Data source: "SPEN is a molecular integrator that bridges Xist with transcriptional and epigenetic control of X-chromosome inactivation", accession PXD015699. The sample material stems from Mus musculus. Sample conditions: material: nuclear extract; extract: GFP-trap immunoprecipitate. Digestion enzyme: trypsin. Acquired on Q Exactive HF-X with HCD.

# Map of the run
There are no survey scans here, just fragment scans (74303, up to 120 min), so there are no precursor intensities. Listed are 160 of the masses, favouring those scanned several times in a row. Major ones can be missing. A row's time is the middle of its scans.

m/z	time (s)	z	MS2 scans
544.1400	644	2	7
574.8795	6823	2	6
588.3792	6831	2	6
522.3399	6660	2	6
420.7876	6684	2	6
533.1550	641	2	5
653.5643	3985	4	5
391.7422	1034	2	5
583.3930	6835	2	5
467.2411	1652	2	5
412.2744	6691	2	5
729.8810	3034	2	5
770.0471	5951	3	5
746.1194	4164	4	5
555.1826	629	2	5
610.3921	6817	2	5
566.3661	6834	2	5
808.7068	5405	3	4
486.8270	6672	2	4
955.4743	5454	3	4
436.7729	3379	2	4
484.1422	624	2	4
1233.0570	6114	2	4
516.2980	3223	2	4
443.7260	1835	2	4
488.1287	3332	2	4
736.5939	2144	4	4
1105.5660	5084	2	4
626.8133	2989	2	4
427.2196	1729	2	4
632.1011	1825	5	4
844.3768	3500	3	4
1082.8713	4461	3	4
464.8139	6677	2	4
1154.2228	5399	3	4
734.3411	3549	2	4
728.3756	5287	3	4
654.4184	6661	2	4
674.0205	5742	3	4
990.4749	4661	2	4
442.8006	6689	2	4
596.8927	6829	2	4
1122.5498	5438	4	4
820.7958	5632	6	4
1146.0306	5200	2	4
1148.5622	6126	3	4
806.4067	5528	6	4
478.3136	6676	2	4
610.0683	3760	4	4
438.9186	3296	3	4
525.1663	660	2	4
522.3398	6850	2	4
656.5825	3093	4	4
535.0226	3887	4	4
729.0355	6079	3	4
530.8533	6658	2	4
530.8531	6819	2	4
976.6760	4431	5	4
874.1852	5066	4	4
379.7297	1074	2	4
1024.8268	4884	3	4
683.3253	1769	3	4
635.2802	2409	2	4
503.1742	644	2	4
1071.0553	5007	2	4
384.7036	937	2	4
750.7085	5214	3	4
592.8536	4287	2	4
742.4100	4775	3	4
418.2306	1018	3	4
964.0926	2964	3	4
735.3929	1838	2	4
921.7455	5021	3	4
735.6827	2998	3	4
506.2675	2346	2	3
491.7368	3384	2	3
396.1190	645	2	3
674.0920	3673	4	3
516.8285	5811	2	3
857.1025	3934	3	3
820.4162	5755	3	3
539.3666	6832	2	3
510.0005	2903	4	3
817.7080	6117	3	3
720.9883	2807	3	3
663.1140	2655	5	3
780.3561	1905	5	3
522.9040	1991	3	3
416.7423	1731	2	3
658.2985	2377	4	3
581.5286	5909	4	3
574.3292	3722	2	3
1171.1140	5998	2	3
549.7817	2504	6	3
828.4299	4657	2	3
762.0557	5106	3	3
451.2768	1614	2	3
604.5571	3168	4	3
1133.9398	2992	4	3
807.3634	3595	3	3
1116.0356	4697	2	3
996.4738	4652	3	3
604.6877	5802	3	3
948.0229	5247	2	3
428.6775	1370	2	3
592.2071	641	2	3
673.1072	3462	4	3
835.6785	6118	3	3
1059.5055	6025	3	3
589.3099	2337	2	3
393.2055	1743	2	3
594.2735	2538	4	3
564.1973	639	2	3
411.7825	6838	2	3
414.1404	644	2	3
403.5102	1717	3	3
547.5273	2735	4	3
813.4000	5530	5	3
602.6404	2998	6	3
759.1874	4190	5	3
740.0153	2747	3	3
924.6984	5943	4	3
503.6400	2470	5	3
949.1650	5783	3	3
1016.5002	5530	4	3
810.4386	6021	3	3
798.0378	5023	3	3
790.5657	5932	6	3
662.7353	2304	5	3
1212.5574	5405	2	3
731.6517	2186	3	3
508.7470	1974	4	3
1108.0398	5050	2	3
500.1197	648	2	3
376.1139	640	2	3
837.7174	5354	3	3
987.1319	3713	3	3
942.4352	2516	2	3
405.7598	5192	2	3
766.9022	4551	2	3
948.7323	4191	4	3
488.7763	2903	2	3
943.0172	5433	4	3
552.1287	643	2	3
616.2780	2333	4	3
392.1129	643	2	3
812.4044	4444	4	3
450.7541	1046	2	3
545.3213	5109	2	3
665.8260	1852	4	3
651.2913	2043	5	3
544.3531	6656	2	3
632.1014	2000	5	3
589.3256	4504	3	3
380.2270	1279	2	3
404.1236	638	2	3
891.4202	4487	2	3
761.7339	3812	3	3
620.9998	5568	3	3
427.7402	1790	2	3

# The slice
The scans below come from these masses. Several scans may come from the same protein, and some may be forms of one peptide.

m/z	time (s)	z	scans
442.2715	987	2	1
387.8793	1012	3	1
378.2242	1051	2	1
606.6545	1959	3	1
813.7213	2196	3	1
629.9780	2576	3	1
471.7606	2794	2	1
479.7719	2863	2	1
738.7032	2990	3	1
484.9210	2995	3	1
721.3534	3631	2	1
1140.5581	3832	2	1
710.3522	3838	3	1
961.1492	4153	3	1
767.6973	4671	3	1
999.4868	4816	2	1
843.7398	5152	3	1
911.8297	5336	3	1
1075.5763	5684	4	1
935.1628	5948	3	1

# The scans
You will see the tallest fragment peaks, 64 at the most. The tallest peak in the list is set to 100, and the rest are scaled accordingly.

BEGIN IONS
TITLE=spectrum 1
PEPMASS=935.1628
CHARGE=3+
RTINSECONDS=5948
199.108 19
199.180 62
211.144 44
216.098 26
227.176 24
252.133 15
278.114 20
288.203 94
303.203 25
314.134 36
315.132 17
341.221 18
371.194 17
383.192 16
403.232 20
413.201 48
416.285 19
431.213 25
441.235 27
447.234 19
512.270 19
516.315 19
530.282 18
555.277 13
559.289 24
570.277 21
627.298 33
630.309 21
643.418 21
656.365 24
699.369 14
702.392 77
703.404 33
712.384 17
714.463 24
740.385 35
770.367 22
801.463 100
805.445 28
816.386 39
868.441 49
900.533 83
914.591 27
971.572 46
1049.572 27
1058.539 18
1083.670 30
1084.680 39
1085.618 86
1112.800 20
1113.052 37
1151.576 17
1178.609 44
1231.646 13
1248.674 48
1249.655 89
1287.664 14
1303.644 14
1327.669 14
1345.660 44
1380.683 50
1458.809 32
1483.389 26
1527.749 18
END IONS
Candidate peptides: {"ETTVVWDKVTGEPLYNAVVWLDLR": "99%"}
From: Glycerol kinase (Gk, Q64516)
Peak annotations:
| m/z | ion |
|---|---|
| 288.203 | y2 |
| 403.232 | y3 |
| 516.315 | y4 |
| 702.392 | y5 |
| 801.463 | y6 |
| 900.533 | y7 |
| 971.572 | y8 |
| 1085.618 | y9 |
| 1248.674 | y10 |
| 1458.809 | y12 |
| 431.213 | b4 |
| 530.282 | b5 |
| 1058.539 | b9 |
| 1345.660 | b12 |
| 1231.646 | y10-NH3 |
| 1178.609 | y20-NH3²⁺ |
| 314.134 | b3-H2O |
| 413.201 | b4-H2O |
| 512.270 | b5-H2O |
| 1327.669 | b12-H2O |
| 211.144 | internal PL |
| 278.114 | internal YN |
| 559.289 | internal PLYNA |

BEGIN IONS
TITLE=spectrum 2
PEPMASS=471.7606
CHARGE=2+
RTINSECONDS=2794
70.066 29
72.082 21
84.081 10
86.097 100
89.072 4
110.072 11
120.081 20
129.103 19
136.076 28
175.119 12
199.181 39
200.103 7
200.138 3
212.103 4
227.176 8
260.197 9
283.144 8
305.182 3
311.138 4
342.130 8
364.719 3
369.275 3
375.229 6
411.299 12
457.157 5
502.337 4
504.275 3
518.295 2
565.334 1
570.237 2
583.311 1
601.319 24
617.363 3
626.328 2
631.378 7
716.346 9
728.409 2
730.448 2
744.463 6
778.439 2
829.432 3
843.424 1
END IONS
Candidate peptides: {"IIDPEDLK": "98%"}
From: Bromodomain adjacent to zinc finger domain protein 2B (Baz2b, A2AUY4) (or a close relative)
Peak annotations:
| m/z | ion |
|---|---|
| 260.197 | y2 |
| 375.229 | y3 |
| 601.319 | y5 |
| 716.346 | y6 |
| 829.432 | y7 |
| 227.176 | b2 |
| 129.103 | y1-H2O |
| 583.311 | y5-H2O |
| 199.181 | a2 |
| 342.130 | internal DPE |
| 457.157 | internal DPED |
| 70.066 | immonium P |
| 84.081 | immonium K-NH3 |
| 86.097 | immonium L/I |

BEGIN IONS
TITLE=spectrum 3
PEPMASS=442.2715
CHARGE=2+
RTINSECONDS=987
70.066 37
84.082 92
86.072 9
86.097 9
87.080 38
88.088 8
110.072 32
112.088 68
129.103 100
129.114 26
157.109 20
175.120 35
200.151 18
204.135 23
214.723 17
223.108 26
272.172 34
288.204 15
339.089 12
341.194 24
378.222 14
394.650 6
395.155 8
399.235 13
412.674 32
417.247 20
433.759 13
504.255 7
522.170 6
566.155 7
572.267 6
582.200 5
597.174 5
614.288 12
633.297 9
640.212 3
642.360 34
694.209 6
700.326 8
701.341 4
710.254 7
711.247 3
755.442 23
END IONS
Candidate peptides: {"KLSTIHGK": "95%"}
From: Dedicator of cytokinesis protein 7 (Dock7, Q8R1A4)
Peak annotations:
| m/z | ion |
|---|---|
| 204.135 | y2 |
| 341.194 | y3 |
| 642.360 | y6 |
| 755.442 | y7 |
| 378.222 | y7²⁺ |
| 129.103 | y1-H2O |
| 433.759 | prec-NH3²⁺ |
| 84.082 | immonium K-NH3 |
| 86.097 | immonium L/I |
| 110.072 | immonium H |

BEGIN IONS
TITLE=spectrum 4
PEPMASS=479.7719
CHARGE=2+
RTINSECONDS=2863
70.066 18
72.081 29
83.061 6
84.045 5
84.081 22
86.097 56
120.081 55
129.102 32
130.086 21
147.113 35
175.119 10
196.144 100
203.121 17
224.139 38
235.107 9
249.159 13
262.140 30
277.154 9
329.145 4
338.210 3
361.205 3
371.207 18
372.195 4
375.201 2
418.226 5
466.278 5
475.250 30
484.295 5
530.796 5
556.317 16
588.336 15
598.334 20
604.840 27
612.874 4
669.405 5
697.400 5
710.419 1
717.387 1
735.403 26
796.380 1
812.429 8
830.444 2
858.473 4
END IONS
Candidate peptides: {"AYHLLVDK": "95%"}
From: Methionine synthase (Mtr, A6H5Y3)
Peak annotations:
| m/z | ion |
|---|---|
| 147.113 | y1 |
| 262.140 | y2 |
| 361.205 | y3 |
| 235.107 | b2 |
| 598.334 | b5 |
| 697.400 | b6 |
| 812.429 | b7 |
| 129.102 | y1-H2O |
| 130.086 | y1-NH3 |
| 669.405 | a6 |
| 72.081 | immonium V |
| 84.081 | immonium K-NH3 |
| 86.097 | immonium L/I |

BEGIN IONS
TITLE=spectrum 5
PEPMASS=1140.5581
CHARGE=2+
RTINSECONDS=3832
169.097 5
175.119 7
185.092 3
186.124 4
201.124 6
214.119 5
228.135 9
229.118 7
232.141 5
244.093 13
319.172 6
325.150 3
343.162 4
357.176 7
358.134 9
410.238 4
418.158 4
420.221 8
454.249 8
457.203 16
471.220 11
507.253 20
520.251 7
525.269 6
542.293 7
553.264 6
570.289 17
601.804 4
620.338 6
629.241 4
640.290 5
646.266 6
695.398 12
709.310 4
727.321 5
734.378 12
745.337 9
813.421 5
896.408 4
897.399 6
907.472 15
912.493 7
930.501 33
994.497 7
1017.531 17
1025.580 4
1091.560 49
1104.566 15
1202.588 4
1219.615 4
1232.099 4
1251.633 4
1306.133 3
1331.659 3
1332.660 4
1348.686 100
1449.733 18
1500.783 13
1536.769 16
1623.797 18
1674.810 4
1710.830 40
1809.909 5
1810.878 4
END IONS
Candidate peptides: {"INENVSSSTPFSSPVNLSTSGR": "99%"}
From: Bromodomain adjacent to zinc finger domain protein 2B (Baz2b, A2AUY4)
Peak annotations:
| m/z | ion |
|---|---|
| 175.119 | y1 |
| 232.141 | y2 |
| 319.172 | y3 |
| 420.221 | y4 |
| 507.253 | y5 |
| 620.338 | y6 |
| 734.378 | y7 |
| 930.501 | y9 |
| 1017.531 | y10 |
| 1104.566 | y11 |
| 1251.633 | y12 |
| 1348.686 | y13 |
| 1449.733 | y14 |
| 1536.769 | y15 |
| 1623.797 | y16 |
| 1710.830 | y17 |
| 1809.909 | y18 |
| 228.135 | b2 |
| 357.176 | b3 |
| 471.220 | b4 |
| 570.289 | b5 |
| 912.493 | y9-H2O |
| 1331.659 | y13-NH3 |
| 553.264 | b5-NH3 |
| 640.290 | b6-NH3 |
| 727.321 | b7-NH3 |
| 542.293 | a5 |
| 185.092 | internal SP |
| 186.124 | internal NV-CO |
| 201.124 | internal LS |
| 214.119 | internal NV |
| 244.093 | internal NE |
| 325.150 | internal ENV-H2O |
| 343.162 | internal ENV |
| 358.134 | internal NEN |
| 457.203 | internal NENV |
| 1332.660 | y13-NH3 iso1 |

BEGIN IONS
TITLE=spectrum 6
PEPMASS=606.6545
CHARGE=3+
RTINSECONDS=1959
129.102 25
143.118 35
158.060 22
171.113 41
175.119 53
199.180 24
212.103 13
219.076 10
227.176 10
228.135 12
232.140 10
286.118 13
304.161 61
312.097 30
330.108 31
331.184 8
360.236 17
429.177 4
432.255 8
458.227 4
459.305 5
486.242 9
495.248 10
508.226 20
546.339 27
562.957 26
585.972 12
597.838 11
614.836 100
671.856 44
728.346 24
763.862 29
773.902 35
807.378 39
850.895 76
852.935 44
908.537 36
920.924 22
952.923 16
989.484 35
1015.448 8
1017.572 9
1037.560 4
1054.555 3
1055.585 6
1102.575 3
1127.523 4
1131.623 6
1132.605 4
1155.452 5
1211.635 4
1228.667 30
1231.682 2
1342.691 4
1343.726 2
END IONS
Candidate peptides: {"LGTGFNPNTLDKQKER": "99%"}
From: Dedicator of cytokinesis protein 7 (Dock7, Q8R1A4)
Peak annotations:
| m/z | ion |
|---|---|
| 175.119 | y1 |
| 304.161 | y2 |
| 432.255 | y3 |
| 1017.572 | y8 |
| 1228.667 | y10 |
| 614.836 | y10²⁺ |
| 671.856 | y11²⁺ |
| 773.902 | y13²⁺ |
| 852.935 | y15²⁺ |
| 171.113 | b2 |
| 1211.635 | y10-NH3 |
| 143.118 | a2 |
| 212.103 | internal NP |

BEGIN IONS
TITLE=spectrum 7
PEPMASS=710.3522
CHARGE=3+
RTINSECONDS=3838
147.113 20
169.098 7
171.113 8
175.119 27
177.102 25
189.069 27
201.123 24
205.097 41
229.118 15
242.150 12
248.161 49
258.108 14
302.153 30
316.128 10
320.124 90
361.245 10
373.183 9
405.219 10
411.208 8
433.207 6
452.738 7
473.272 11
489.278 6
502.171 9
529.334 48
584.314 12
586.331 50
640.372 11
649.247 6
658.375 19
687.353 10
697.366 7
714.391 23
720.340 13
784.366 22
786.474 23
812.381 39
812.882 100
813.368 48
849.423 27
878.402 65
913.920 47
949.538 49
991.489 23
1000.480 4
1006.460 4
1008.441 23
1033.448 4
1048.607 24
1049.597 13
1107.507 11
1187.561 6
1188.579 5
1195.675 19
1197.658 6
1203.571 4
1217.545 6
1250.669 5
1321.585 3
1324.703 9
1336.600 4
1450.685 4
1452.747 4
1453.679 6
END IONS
Candidate peptides: {"FGDLDEQEFVYKEPAITK": "99%"}
From: Dedicator of cytokinesis protein 7 (Dock7, Q8R1A4) (or a close relative)
Peak annotations:
| m/z | ion |
|---|---|
| 147.113 | y1 |
| 248.161 | y2 |
| 361.245 | y3 |
| 529.334 | y5 |
| 658.375 | y6 |
| 786.474 | y7 |
| 949.538 | y8 |
| 1048.607 | y9 |
| 1195.675 | y10 |
| 1324.703 | y11 |
| 991.489 | y17²⁺ |
| 205.097 | b2 |
| 320.124 | b3 |
| 433.207 | b4 |
| 640.372 | y6-H2O |
| 1453.679 | b12-H2O |
| 177.102 | a2 |

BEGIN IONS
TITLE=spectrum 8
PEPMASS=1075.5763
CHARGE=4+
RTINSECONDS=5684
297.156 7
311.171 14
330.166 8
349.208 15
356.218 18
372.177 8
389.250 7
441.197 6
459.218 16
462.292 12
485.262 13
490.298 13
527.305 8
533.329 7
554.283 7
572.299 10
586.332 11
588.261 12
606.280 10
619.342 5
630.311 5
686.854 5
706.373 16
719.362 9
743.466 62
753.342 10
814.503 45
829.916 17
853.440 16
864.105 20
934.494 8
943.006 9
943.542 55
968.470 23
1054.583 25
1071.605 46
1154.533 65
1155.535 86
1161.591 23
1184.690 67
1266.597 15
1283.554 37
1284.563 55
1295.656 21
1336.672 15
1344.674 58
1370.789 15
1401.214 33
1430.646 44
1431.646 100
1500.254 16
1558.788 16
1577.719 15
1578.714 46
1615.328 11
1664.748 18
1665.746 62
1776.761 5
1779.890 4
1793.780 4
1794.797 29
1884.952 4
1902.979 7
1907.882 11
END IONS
Candidate peptides: {"LPLDNNHPNPFLTNALLGNHQPNGVIQSVIQEAPLALTTK": "90%"}
From: Bromodomain adjacent to zinc finger domain protein 2B (Baz2b, A2AUY4)
Peak annotations:
| m/z | ion |
|---|---|
| 349.208 | y3 |
| 462.292 | y4 |
| 533.329 | y5 |
| 743.466 | y7 |
| 814.503 | y8 |
| 943.542 | y9 |
| 1071.605 | y10 |
| 1184.690 | y11 |
| 1370.789 | y13 |
| 630.311 | b11²⁺ |
| 686.854 | b12²⁺ |
| 829.916 | b15²⁺ |
| 943.006 | b17²⁺ |
| 1344.674 | b25²⁺ |
| 934.494 | b26³⁺ |
| 1054.583 | y10-NH3 |
| 527.305 | y10-H2O²⁺ |
| 1500.254 | b28-NH3²⁺ |
Probable co-eluting peptide: IEIESFFEGEDFSETLTR (2+), giving b3 356.218, y3 389.250, b4 485.262, y4 490.298, y5 619.342, y6 706.373, b6 719.362, y7 853.440, y8 968.470, y10 1154.533, y12 1430.646, y13 1577.719, y14 1664.748, y15 1793.780

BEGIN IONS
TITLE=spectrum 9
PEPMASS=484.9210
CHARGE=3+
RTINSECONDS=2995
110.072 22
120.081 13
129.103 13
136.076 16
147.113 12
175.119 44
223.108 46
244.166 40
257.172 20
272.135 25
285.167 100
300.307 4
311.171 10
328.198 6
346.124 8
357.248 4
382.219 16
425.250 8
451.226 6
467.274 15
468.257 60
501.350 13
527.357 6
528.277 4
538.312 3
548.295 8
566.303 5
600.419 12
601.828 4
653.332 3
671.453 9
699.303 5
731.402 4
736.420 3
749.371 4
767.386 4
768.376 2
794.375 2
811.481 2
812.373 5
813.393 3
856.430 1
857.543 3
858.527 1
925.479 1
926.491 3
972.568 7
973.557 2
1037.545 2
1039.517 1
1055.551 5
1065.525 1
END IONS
Candidate peptides: {"SYTEDWAVVVRK": "99%"}
From: Dedicator of cytokinesis protein 7 (Dock7, Q8R1A4)
Peak annotations:
| m/z | ion |
|---|---|
| 147.113 | y1 |
| 501.350 | y4 |
| 600.419 | y5 |
| 671.453 | y6 |
| 857.543 | y7 |
| 972.568 | y8 |
| 601.828 | y10²⁺ |
| 129.103 | y1-H2O |
| 223.108 | a2 |
| 136.076 | immonium Y |
Probable co-eluting peptide: RGAPPSSNIEDFHGLLPK (4+), giving y2 244.166, b3 285.167, y3 357.248, b4 382.219, y5 527.357, b6 566.303, b7 653.332, y7 811.481, y9 1055.551

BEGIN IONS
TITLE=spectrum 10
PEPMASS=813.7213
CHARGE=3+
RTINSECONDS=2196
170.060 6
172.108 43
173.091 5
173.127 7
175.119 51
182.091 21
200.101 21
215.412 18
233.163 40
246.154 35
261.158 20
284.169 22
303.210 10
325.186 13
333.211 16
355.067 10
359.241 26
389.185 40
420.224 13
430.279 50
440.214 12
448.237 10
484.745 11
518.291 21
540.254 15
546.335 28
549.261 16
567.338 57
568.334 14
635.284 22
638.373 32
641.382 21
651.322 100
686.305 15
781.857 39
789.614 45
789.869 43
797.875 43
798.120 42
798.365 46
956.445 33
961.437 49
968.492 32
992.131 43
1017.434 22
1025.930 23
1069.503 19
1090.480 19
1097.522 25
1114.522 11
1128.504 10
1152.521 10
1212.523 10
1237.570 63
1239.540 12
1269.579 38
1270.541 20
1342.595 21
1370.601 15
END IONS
Candidate peptides: {"LFKEHDGELTGDEENSAHALAR": "99%"}
From: Bromodomain adjacent to zinc finger domain protein 2B (Baz2b, A2AUY4)
Peak annotations:
| m/z | ion |
|---|---|
| 175.119 | y1 |
| 246.154 | y2 |
| 359.241 | y3 |
| 430.279 | y4 |
| 567.338 | y5 |
| 284.169 | y5²⁺ |
| 638.373 | y6 |
| 420.224 | y8²⁺ |
| 968.492 | y9 |
| 484.745 | y9²⁺ |
| 1097.522 | y10 |
| 549.261 | y10²⁺ |
| 1269.579 | y12 |
| 635.284 | y12²⁺ |
| 1370.601 | y13 |
| 961.437 | y18²⁺ |
| 261.158 | b2 |
| 518.291 | b4 |
| 956.445 | b8 |
| 1342.595 | b12 |
| 540.254 | y10-H2O²⁺ |
| 797.875 | y15-H2O²⁺ |
| 798.365 | y15-NH3²⁺ |
| 1017.434 | y19-NH3²⁺ |
| 233.163 | a2 |

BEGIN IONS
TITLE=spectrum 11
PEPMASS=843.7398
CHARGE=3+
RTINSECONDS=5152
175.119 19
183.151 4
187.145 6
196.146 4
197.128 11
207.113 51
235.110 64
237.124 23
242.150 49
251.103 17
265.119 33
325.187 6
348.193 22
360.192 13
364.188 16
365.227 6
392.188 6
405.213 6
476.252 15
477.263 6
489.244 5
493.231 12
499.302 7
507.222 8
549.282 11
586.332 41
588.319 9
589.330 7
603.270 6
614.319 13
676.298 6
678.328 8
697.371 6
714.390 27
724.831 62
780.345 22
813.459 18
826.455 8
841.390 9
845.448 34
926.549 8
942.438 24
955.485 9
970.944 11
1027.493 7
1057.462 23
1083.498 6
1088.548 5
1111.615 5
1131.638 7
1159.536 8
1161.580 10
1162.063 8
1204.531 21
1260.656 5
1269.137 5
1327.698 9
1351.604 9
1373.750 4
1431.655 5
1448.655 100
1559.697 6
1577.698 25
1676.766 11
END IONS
Candidate peptides: {"AYIQITYVEPFFDTYEMKDR": "99%"}
From: Dedicator of cytokinesis protein 7 (Dock7, Q8R1A4)
Peak annotations:
| m/z | ion |
|---|---|
| 175.119 | y1 |
| 549.282 | y4 |
| 678.328 | y5 |
| 841.390 | y6 |
| 942.438 | y7 |
| 1057.462 | y8 |
| 1204.531 | y9 |
| 1351.604 | y10 |
| 1448.655 | y11 |
| 724.831 | y11²⁺ |
| 1577.698 | y12 |
| 1676.766 | y13 |
| 970.944 | y15²⁺ |
| 1027.493 | y16²⁺ |
| 235.110 | b2 |
| 348.193 | b3 |
| 476.252 | b4 |
| 589.330 | b5 |
| 1559.697 | y12-H2O |
| 780.345 | y12-H2O²⁺ |
| 1161.580 | b10-NH3 |
| 207.113 | a2 |
| 237.124 | internal TY-CO |
| 242.150 | internal IQ |
| 265.119 | internal TY |
| 364.188 | internal TYV |
| 405.213 | internal YIQ |
| 493.231 | internal TYVE |
| 507.222 | internal PFFD |

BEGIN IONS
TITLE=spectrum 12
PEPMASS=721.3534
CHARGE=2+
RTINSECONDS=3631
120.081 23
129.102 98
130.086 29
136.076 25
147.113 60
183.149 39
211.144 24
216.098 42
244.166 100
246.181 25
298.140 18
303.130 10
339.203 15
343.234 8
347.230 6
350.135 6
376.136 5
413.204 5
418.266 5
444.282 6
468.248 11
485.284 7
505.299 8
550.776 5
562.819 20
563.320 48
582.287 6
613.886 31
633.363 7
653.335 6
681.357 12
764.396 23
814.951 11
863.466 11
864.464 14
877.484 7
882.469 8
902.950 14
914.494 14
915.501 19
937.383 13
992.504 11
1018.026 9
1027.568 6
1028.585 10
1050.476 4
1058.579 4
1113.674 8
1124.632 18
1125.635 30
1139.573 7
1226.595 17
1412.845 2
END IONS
Candidate peptides: {"SQSFDIMQSAISK": "99%"}
From: Testis-expressed protein 10 (Tex10, Q3URQ0)
Peak annotations:
| m/z | ion |
|---|---|
| 147.113 | y1 |
| 347.230 | y3 |
| 418.266 | y4 |
| 505.299 | y5 |
| 633.363 | y6 |
| 764.396 | y7 |
| 877.484 | y8 |
| 992.504 | y9 |
| 1139.573 | y10 |
| 1226.595 | y11 |
| 216.098 | b2 |
| 303.130 | b3 |
| 129.102 | y1-H2O |
| 130.086 | y1-NH3 |
| 350.135 | internal SFD |
| 120.081 | immonium F |

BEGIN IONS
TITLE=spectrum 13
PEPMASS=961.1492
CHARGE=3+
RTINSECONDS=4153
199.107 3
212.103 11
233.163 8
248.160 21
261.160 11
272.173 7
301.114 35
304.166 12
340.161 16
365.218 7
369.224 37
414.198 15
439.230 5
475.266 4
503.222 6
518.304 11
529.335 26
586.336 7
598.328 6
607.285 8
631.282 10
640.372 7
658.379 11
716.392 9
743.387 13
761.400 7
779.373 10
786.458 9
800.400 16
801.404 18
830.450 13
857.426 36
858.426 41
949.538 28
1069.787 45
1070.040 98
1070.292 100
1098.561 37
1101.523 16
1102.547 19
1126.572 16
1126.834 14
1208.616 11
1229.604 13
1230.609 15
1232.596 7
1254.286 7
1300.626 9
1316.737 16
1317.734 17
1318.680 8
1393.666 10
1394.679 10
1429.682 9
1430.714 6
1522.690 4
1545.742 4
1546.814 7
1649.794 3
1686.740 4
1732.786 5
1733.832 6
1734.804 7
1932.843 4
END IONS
Compared with scan 7, the neutral mass is about 752.39 Da heavier. The peaks in common include scan 7's y2, y5, y6, y7 and y8.
Candidate peptides: {"VGFYGTKFGDLDEQEFVYKEPAITK": "90%"}
From: Dedicator of cytokinesis protein 7 (Dock7, Q8R1A4)
Peak annotations:
| m/z | ion |
|---|---|
| 248.160 | y2 |
| 529.335 | y5 |
| 658.379 | y6 |
| 786.458 | y7 |
| 949.538 | y8 |
| 475.266 | y8²⁺ |
| 598.328 | y10²⁺ |
| 304.166 | b3 |
| 1300.626 | b12 |
| 1429.682 | b13 |
| 779.373 | b14²⁺ |
| 1686.740 | b15 |
| 640.372 | y6-H2O |
| 607.285 | b6-H2O |
Probable co-eluting peptide: MIQNQNAAFQPNQYQMLGGPGGYPPR (3+), giving y2 272.173, y3 369.224, y7 743.387, y9 857.426, y12 1229.604

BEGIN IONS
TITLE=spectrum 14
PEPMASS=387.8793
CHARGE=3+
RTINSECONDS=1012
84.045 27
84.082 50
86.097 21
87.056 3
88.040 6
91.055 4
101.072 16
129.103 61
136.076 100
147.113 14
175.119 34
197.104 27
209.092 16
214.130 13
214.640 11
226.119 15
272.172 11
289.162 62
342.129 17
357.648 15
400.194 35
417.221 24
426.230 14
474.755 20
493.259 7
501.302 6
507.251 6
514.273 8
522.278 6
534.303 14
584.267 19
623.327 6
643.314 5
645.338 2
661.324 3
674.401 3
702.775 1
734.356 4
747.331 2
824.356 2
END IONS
Candidate peptides: {"GRPPNPDRPR": "99%"}
From: Bromodomain adjacent to zinc finger domain protein 2B (Baz2b, A2AUY4)
Peak annotations:
| m/z | ion |
|---|---|
| 175.119 | y1 |
| 272.172 | y2 |
| 214.640 | y3²⁺ |
| 426.230 | y7²⁺ |
| 474.755 | y8²⁺ |
| 214.130 | b2 |
| 522.278 | b5 |
| 734.356 | b7 |
| 623.327 | y5-NH3 |
| 417.221 | y7-H2O²⁺ |
| 197.104 | b2-NH3 |
| 87.056 | immonium N |
| 88.040 | immonium D |

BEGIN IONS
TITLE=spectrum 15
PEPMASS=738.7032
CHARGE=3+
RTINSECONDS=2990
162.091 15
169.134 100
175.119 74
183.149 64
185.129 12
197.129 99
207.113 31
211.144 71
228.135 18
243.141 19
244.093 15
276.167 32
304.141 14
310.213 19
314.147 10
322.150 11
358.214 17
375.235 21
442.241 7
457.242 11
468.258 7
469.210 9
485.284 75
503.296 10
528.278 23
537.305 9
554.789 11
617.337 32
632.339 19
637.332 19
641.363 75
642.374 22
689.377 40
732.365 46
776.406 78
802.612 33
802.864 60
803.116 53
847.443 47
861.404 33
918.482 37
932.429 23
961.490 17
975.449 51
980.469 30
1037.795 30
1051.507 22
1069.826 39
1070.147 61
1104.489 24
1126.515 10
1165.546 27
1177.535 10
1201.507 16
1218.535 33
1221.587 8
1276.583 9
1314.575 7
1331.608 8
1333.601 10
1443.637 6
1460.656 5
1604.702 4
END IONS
Candidate peptides: {"NKDVAIIELNENEDNQVTR": "99%"}
From: Bromodomain adjacent to zinc finger domain protein 2B (Baz2b, A2AUY4)
Peak annotations:
| m/z | ion |
|---|---|
| 175.119 | y1 |
| 276.167 | y2 |
| 375.235 | y3 |
| 503.296 | y4 |
| 617.337 | y5 |
| 732.365 | y6 |
| 861.404 | y7 |
| 975.449 | y8 |
| 1104.489 | y9 |
| 1218.535 | y10 |
| 1331.608 | y11 |
| 1460.656 | y12 |
| 457.242 | b4 |
| 528.278 | b5 |
| 641.363 | b6 |
| 358.214 | y3-NH3 |
| 485.284 | y4-H2O |
| 1201.507 | y10-NH3 |
| 1443.637 | y12-NH3 |

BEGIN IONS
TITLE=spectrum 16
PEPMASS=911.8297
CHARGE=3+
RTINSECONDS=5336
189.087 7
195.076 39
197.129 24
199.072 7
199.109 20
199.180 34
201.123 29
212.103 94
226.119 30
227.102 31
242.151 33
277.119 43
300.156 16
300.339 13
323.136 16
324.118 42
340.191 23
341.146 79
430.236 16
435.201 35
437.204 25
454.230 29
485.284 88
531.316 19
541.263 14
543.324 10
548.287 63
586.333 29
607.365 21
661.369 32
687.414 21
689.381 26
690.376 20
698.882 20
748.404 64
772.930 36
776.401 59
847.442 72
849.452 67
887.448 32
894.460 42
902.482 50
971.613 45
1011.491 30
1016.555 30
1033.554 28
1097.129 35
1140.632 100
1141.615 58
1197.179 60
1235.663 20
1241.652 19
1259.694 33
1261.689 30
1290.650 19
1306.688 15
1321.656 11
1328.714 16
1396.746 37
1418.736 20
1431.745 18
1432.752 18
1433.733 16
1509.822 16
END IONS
Candidate peptides: {"NPELSTQLIDIIHTAASQANKDLLK": "90%"}
From: Testis-expressed protein 10 (Tex10, Q3URQ0)
Peak annotations:
| m/z | ion |
|---|---|
| 1259.694 | y12 |
| 1396.746 | y13 |
| 698.882 | y13²⁺ |
| 1097.129 | y20²⁺ |
| 1140.632 | y21²⁺ |
| 1197.179 | y22²⁺ |
| 1261.689 | y23²⁺ |
| 212.103 | b2 |
| 341.146 | b3 |
| 454.230 | b4 |
| 541.263 | b5 |
| 1141.615 | y11-NH3 |
| 690.376 | y13-NH3²⁺ |
| 195.076 | b2-NH3 |
| 323.136 | b3-H2O |
| 324.118 | b3-NH3 |
| 437.204 | b4-NH3 |
| 894.460 | b17-NH3²⁺ |

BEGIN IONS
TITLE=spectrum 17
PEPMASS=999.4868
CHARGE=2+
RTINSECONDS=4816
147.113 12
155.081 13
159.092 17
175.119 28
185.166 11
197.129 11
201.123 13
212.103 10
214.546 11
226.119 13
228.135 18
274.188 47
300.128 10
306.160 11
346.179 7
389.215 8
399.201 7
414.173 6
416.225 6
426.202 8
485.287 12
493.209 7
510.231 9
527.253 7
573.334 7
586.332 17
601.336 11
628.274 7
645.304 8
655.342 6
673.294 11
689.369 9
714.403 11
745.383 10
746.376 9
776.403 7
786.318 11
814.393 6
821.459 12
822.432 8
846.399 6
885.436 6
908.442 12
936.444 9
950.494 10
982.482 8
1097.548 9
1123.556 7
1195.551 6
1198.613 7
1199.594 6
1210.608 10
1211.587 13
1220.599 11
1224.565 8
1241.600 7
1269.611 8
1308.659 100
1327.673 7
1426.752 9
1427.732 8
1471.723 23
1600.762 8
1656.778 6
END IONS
Candidate peptides: {"LNNGQYPNFETFALDVR": "99%"}
From: Bromodomain adjacent to zinc finger domain protein 2B (Baz2b, A2AUY4)
Peak annotations:
| m/z | ion |
|---|---|
| 175.119 | y1 |
| 274.188 | y2 |
| 389.215 | y3 |
| 573.334 | y5 |
| 821.459 | y7 |
| 950.494 | y8 |
| 1097.548 | y9 |
| 1308.659 | y11 |
| 1471.723 | y12 |
| 1656.778 | y14 |
| 228.135 | b2 |
| 399.201 | b4 |
| 527.253 | b5 |
| 510.231 | b5-NH3 |
| 673.294 | b6-NH3 |
| 212.103 | internal PN |
| 300.128 | internal NGQ |
| 414.173 | internal NNGQ |

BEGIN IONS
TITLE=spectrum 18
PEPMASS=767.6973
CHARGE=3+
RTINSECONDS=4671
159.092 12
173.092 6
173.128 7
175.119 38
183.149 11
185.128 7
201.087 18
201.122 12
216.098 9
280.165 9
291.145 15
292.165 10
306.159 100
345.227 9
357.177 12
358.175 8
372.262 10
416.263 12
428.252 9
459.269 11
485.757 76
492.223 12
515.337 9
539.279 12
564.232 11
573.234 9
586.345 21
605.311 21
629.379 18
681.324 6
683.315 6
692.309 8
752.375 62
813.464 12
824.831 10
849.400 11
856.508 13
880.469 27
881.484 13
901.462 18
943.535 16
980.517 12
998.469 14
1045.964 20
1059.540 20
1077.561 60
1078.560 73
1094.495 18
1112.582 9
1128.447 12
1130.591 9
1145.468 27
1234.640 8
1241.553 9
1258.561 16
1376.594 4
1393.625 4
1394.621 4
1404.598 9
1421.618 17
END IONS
Candidate peptides: {"QEGDRLSDEDLYKFLADMR": "90%"}
From: Dedicator of cytokinesis protein 7 (Dock7, Q8R1A4)
Peak annotations:
| m/z | ion |
|---|---|
| 175.119 | y1 |
| 306.159 | y2 |
| 492.223 | y4 |
| 605.311 | y5 |
| 752.375 | y6 |
| 880.469 | y7 |
| 1145.468 | b10 |
| 573.234 | b10²⁺ |
| 1258.561 | b11 |
| 1421.618 | b12 |
| 998.469 | b17²⁺ |
| 681.324 | b6-H2O |
| 1128.447 | b10-NH3 |
| 564.232 | b10-H2O²⁺ |
| 1404.598 | b12-NH3 |
| 1393.625 | a12 |
| 1394.621 | a12 iso1 |

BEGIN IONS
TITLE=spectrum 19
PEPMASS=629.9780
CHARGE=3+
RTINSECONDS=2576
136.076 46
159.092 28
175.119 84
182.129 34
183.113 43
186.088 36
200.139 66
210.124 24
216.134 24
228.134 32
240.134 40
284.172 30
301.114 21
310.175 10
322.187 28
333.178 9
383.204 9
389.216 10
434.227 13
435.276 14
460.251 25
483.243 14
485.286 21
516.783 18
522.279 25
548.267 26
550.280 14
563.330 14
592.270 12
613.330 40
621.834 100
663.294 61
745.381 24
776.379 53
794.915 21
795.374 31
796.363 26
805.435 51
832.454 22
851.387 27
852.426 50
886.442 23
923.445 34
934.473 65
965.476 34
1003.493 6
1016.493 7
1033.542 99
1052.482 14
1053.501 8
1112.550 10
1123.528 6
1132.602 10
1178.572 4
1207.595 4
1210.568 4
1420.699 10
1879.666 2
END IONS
Candidate peptides: {"GRPPNVGSAEFLDNTDAK": "99%"}
From: Bromodomain adjacent to zinc finger domain protein 2B (Baz2b, A2AUY4)
Peak annotations:
| m/z | ion |
|---|---|
| 333.178 | y3 |
| 434.227 | y4 |
| 548.267 | y5 |
| 663.294 | y6 |
| 776.379 | y7 |
| 923.445 | y8 |
| 1052.482 | y9 |
| 1123.528 | y10 |
| 1210.568 | y11 |
| 522.279 | b5 |
| 383.204 | b8²⁺ |
| 965.476 | b10 |
| 483.243 | b10²⁺ |
| 1112.550 | b11 |
| 613.330 | b12²⁺ |
| 200.139 | y2-H2O |

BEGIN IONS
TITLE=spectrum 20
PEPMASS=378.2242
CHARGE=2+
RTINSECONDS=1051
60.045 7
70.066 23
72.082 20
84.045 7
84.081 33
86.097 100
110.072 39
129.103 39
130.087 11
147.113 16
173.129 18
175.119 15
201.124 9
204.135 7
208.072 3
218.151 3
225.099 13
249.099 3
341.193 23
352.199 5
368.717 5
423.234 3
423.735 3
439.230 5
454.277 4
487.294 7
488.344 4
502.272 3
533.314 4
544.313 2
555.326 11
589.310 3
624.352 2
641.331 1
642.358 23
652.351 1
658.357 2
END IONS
Against scan 3, this peptide measures about 128.09 Da lighter. The peaks in common include that scan's y2, y3 and y6.
Candidate peptides: {"LSTIHGK": "99%"}
From: Dedicator of cytokinesis protein 7 (Dock7, Q8R1A4)
Peak annotations:
| m/z | ion |
|---|---|
| 147.113 | y1 |
| 204.135 | y2 |
| 341.193 | y3 |
| 454.277 | y4 |
| 555.326 | y5 |
| 642.358 | y6 |
| 201.124 | b2 |
| 129.103 | y1-H2O |
| 130.087 | y1-NH3 |
| 624.352 | y6-H2O |
| 173.129 | a2 |
| 352.199 | internal TIH |
| 439.230 | internal STIH |
| 60.045 | immonium S |
| 84.081 | immonium K-NH3 |
| 86.097 | immonium L/I |
| 110.072 | immonium H |

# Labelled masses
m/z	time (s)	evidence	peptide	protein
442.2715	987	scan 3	KLSTIHGK	Dock7
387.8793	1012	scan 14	GRPPNPDRPR	Baz2b
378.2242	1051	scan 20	LSTIHGK	Dock7
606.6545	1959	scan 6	LGTGFNPNTLDKQKER	Dock7
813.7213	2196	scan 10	LFKEHDGELTGDEENSAHALAR	Baz2b
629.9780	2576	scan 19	GRPPNVGSAEFLDNTDAK	Baz2b
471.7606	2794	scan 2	IIDPEDLK	Baz2b (or a close relative)
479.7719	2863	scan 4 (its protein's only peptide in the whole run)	AYHLLVDK	Mtr (rests on one peptide)
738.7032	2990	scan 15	NKDVAIIELNENEDNQVTR	Baz2b
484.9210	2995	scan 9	SYTEDWAVVVRK	Dock7
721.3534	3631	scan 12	SQSFDIMQSAISK	Tex10
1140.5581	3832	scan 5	INENVSSSTPFSSPVNLSTSGR	Baz2b
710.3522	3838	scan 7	FGDLDEQEFVYKEPAITK	Dock7 (or a close relative)
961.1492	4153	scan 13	VGFYGTKFGDLDEQEFVYKEPAITK	Dock7
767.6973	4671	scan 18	QEGDRLSDEDLYKFLADMR	Dock7
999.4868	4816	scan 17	LNNGQYPNFETFALDVR	Baz2b
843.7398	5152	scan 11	AYIQITYVEPFFDTYEMKDR	Dock7
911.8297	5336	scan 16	NPELSTQLIDIIHTAASQANKDLLK	Tex10
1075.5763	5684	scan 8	LPLDNNHPNPFLTNALLGNHQPNGVIQSVIQEAPLALTTK	Baz2b
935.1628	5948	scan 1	ETTVVWDKVTGEPLYNAVVWLDLR	Gk

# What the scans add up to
- Scans 2, 5, 8, 10, 14, 15, 17 and 19: 8 peptides of Bromodomain adjacent to zinc finger domain protein 2B (Baz2b, A2AUY4). These scans cover residues 426-465, 472-493, 763-772, 784-801, 1641-1648, 1682-1700, 1763-1784 and 2069-2085 of its 2123 residues. 1 of the peptides could also come from a close relative.
- Scans 3, 6, 7, 9, 11, 13, 18 and 20: 8 peptides of Dedicator of cytokinesis protein 7 (Dock7, Q8R1A4). These scans cover residues 119-130, 134-149, 475-493, 1803-1810, 1835-1859 and 1899-1918 of its 2130 residues. 1 of the peptides could also come from a close relative.
- Scans 12 and 16: 2 peptides of Testis-expressed protein 10 (Tex10, Q3URQ0). These scans cover residues 565-589 and 746-758 of its 928 residues.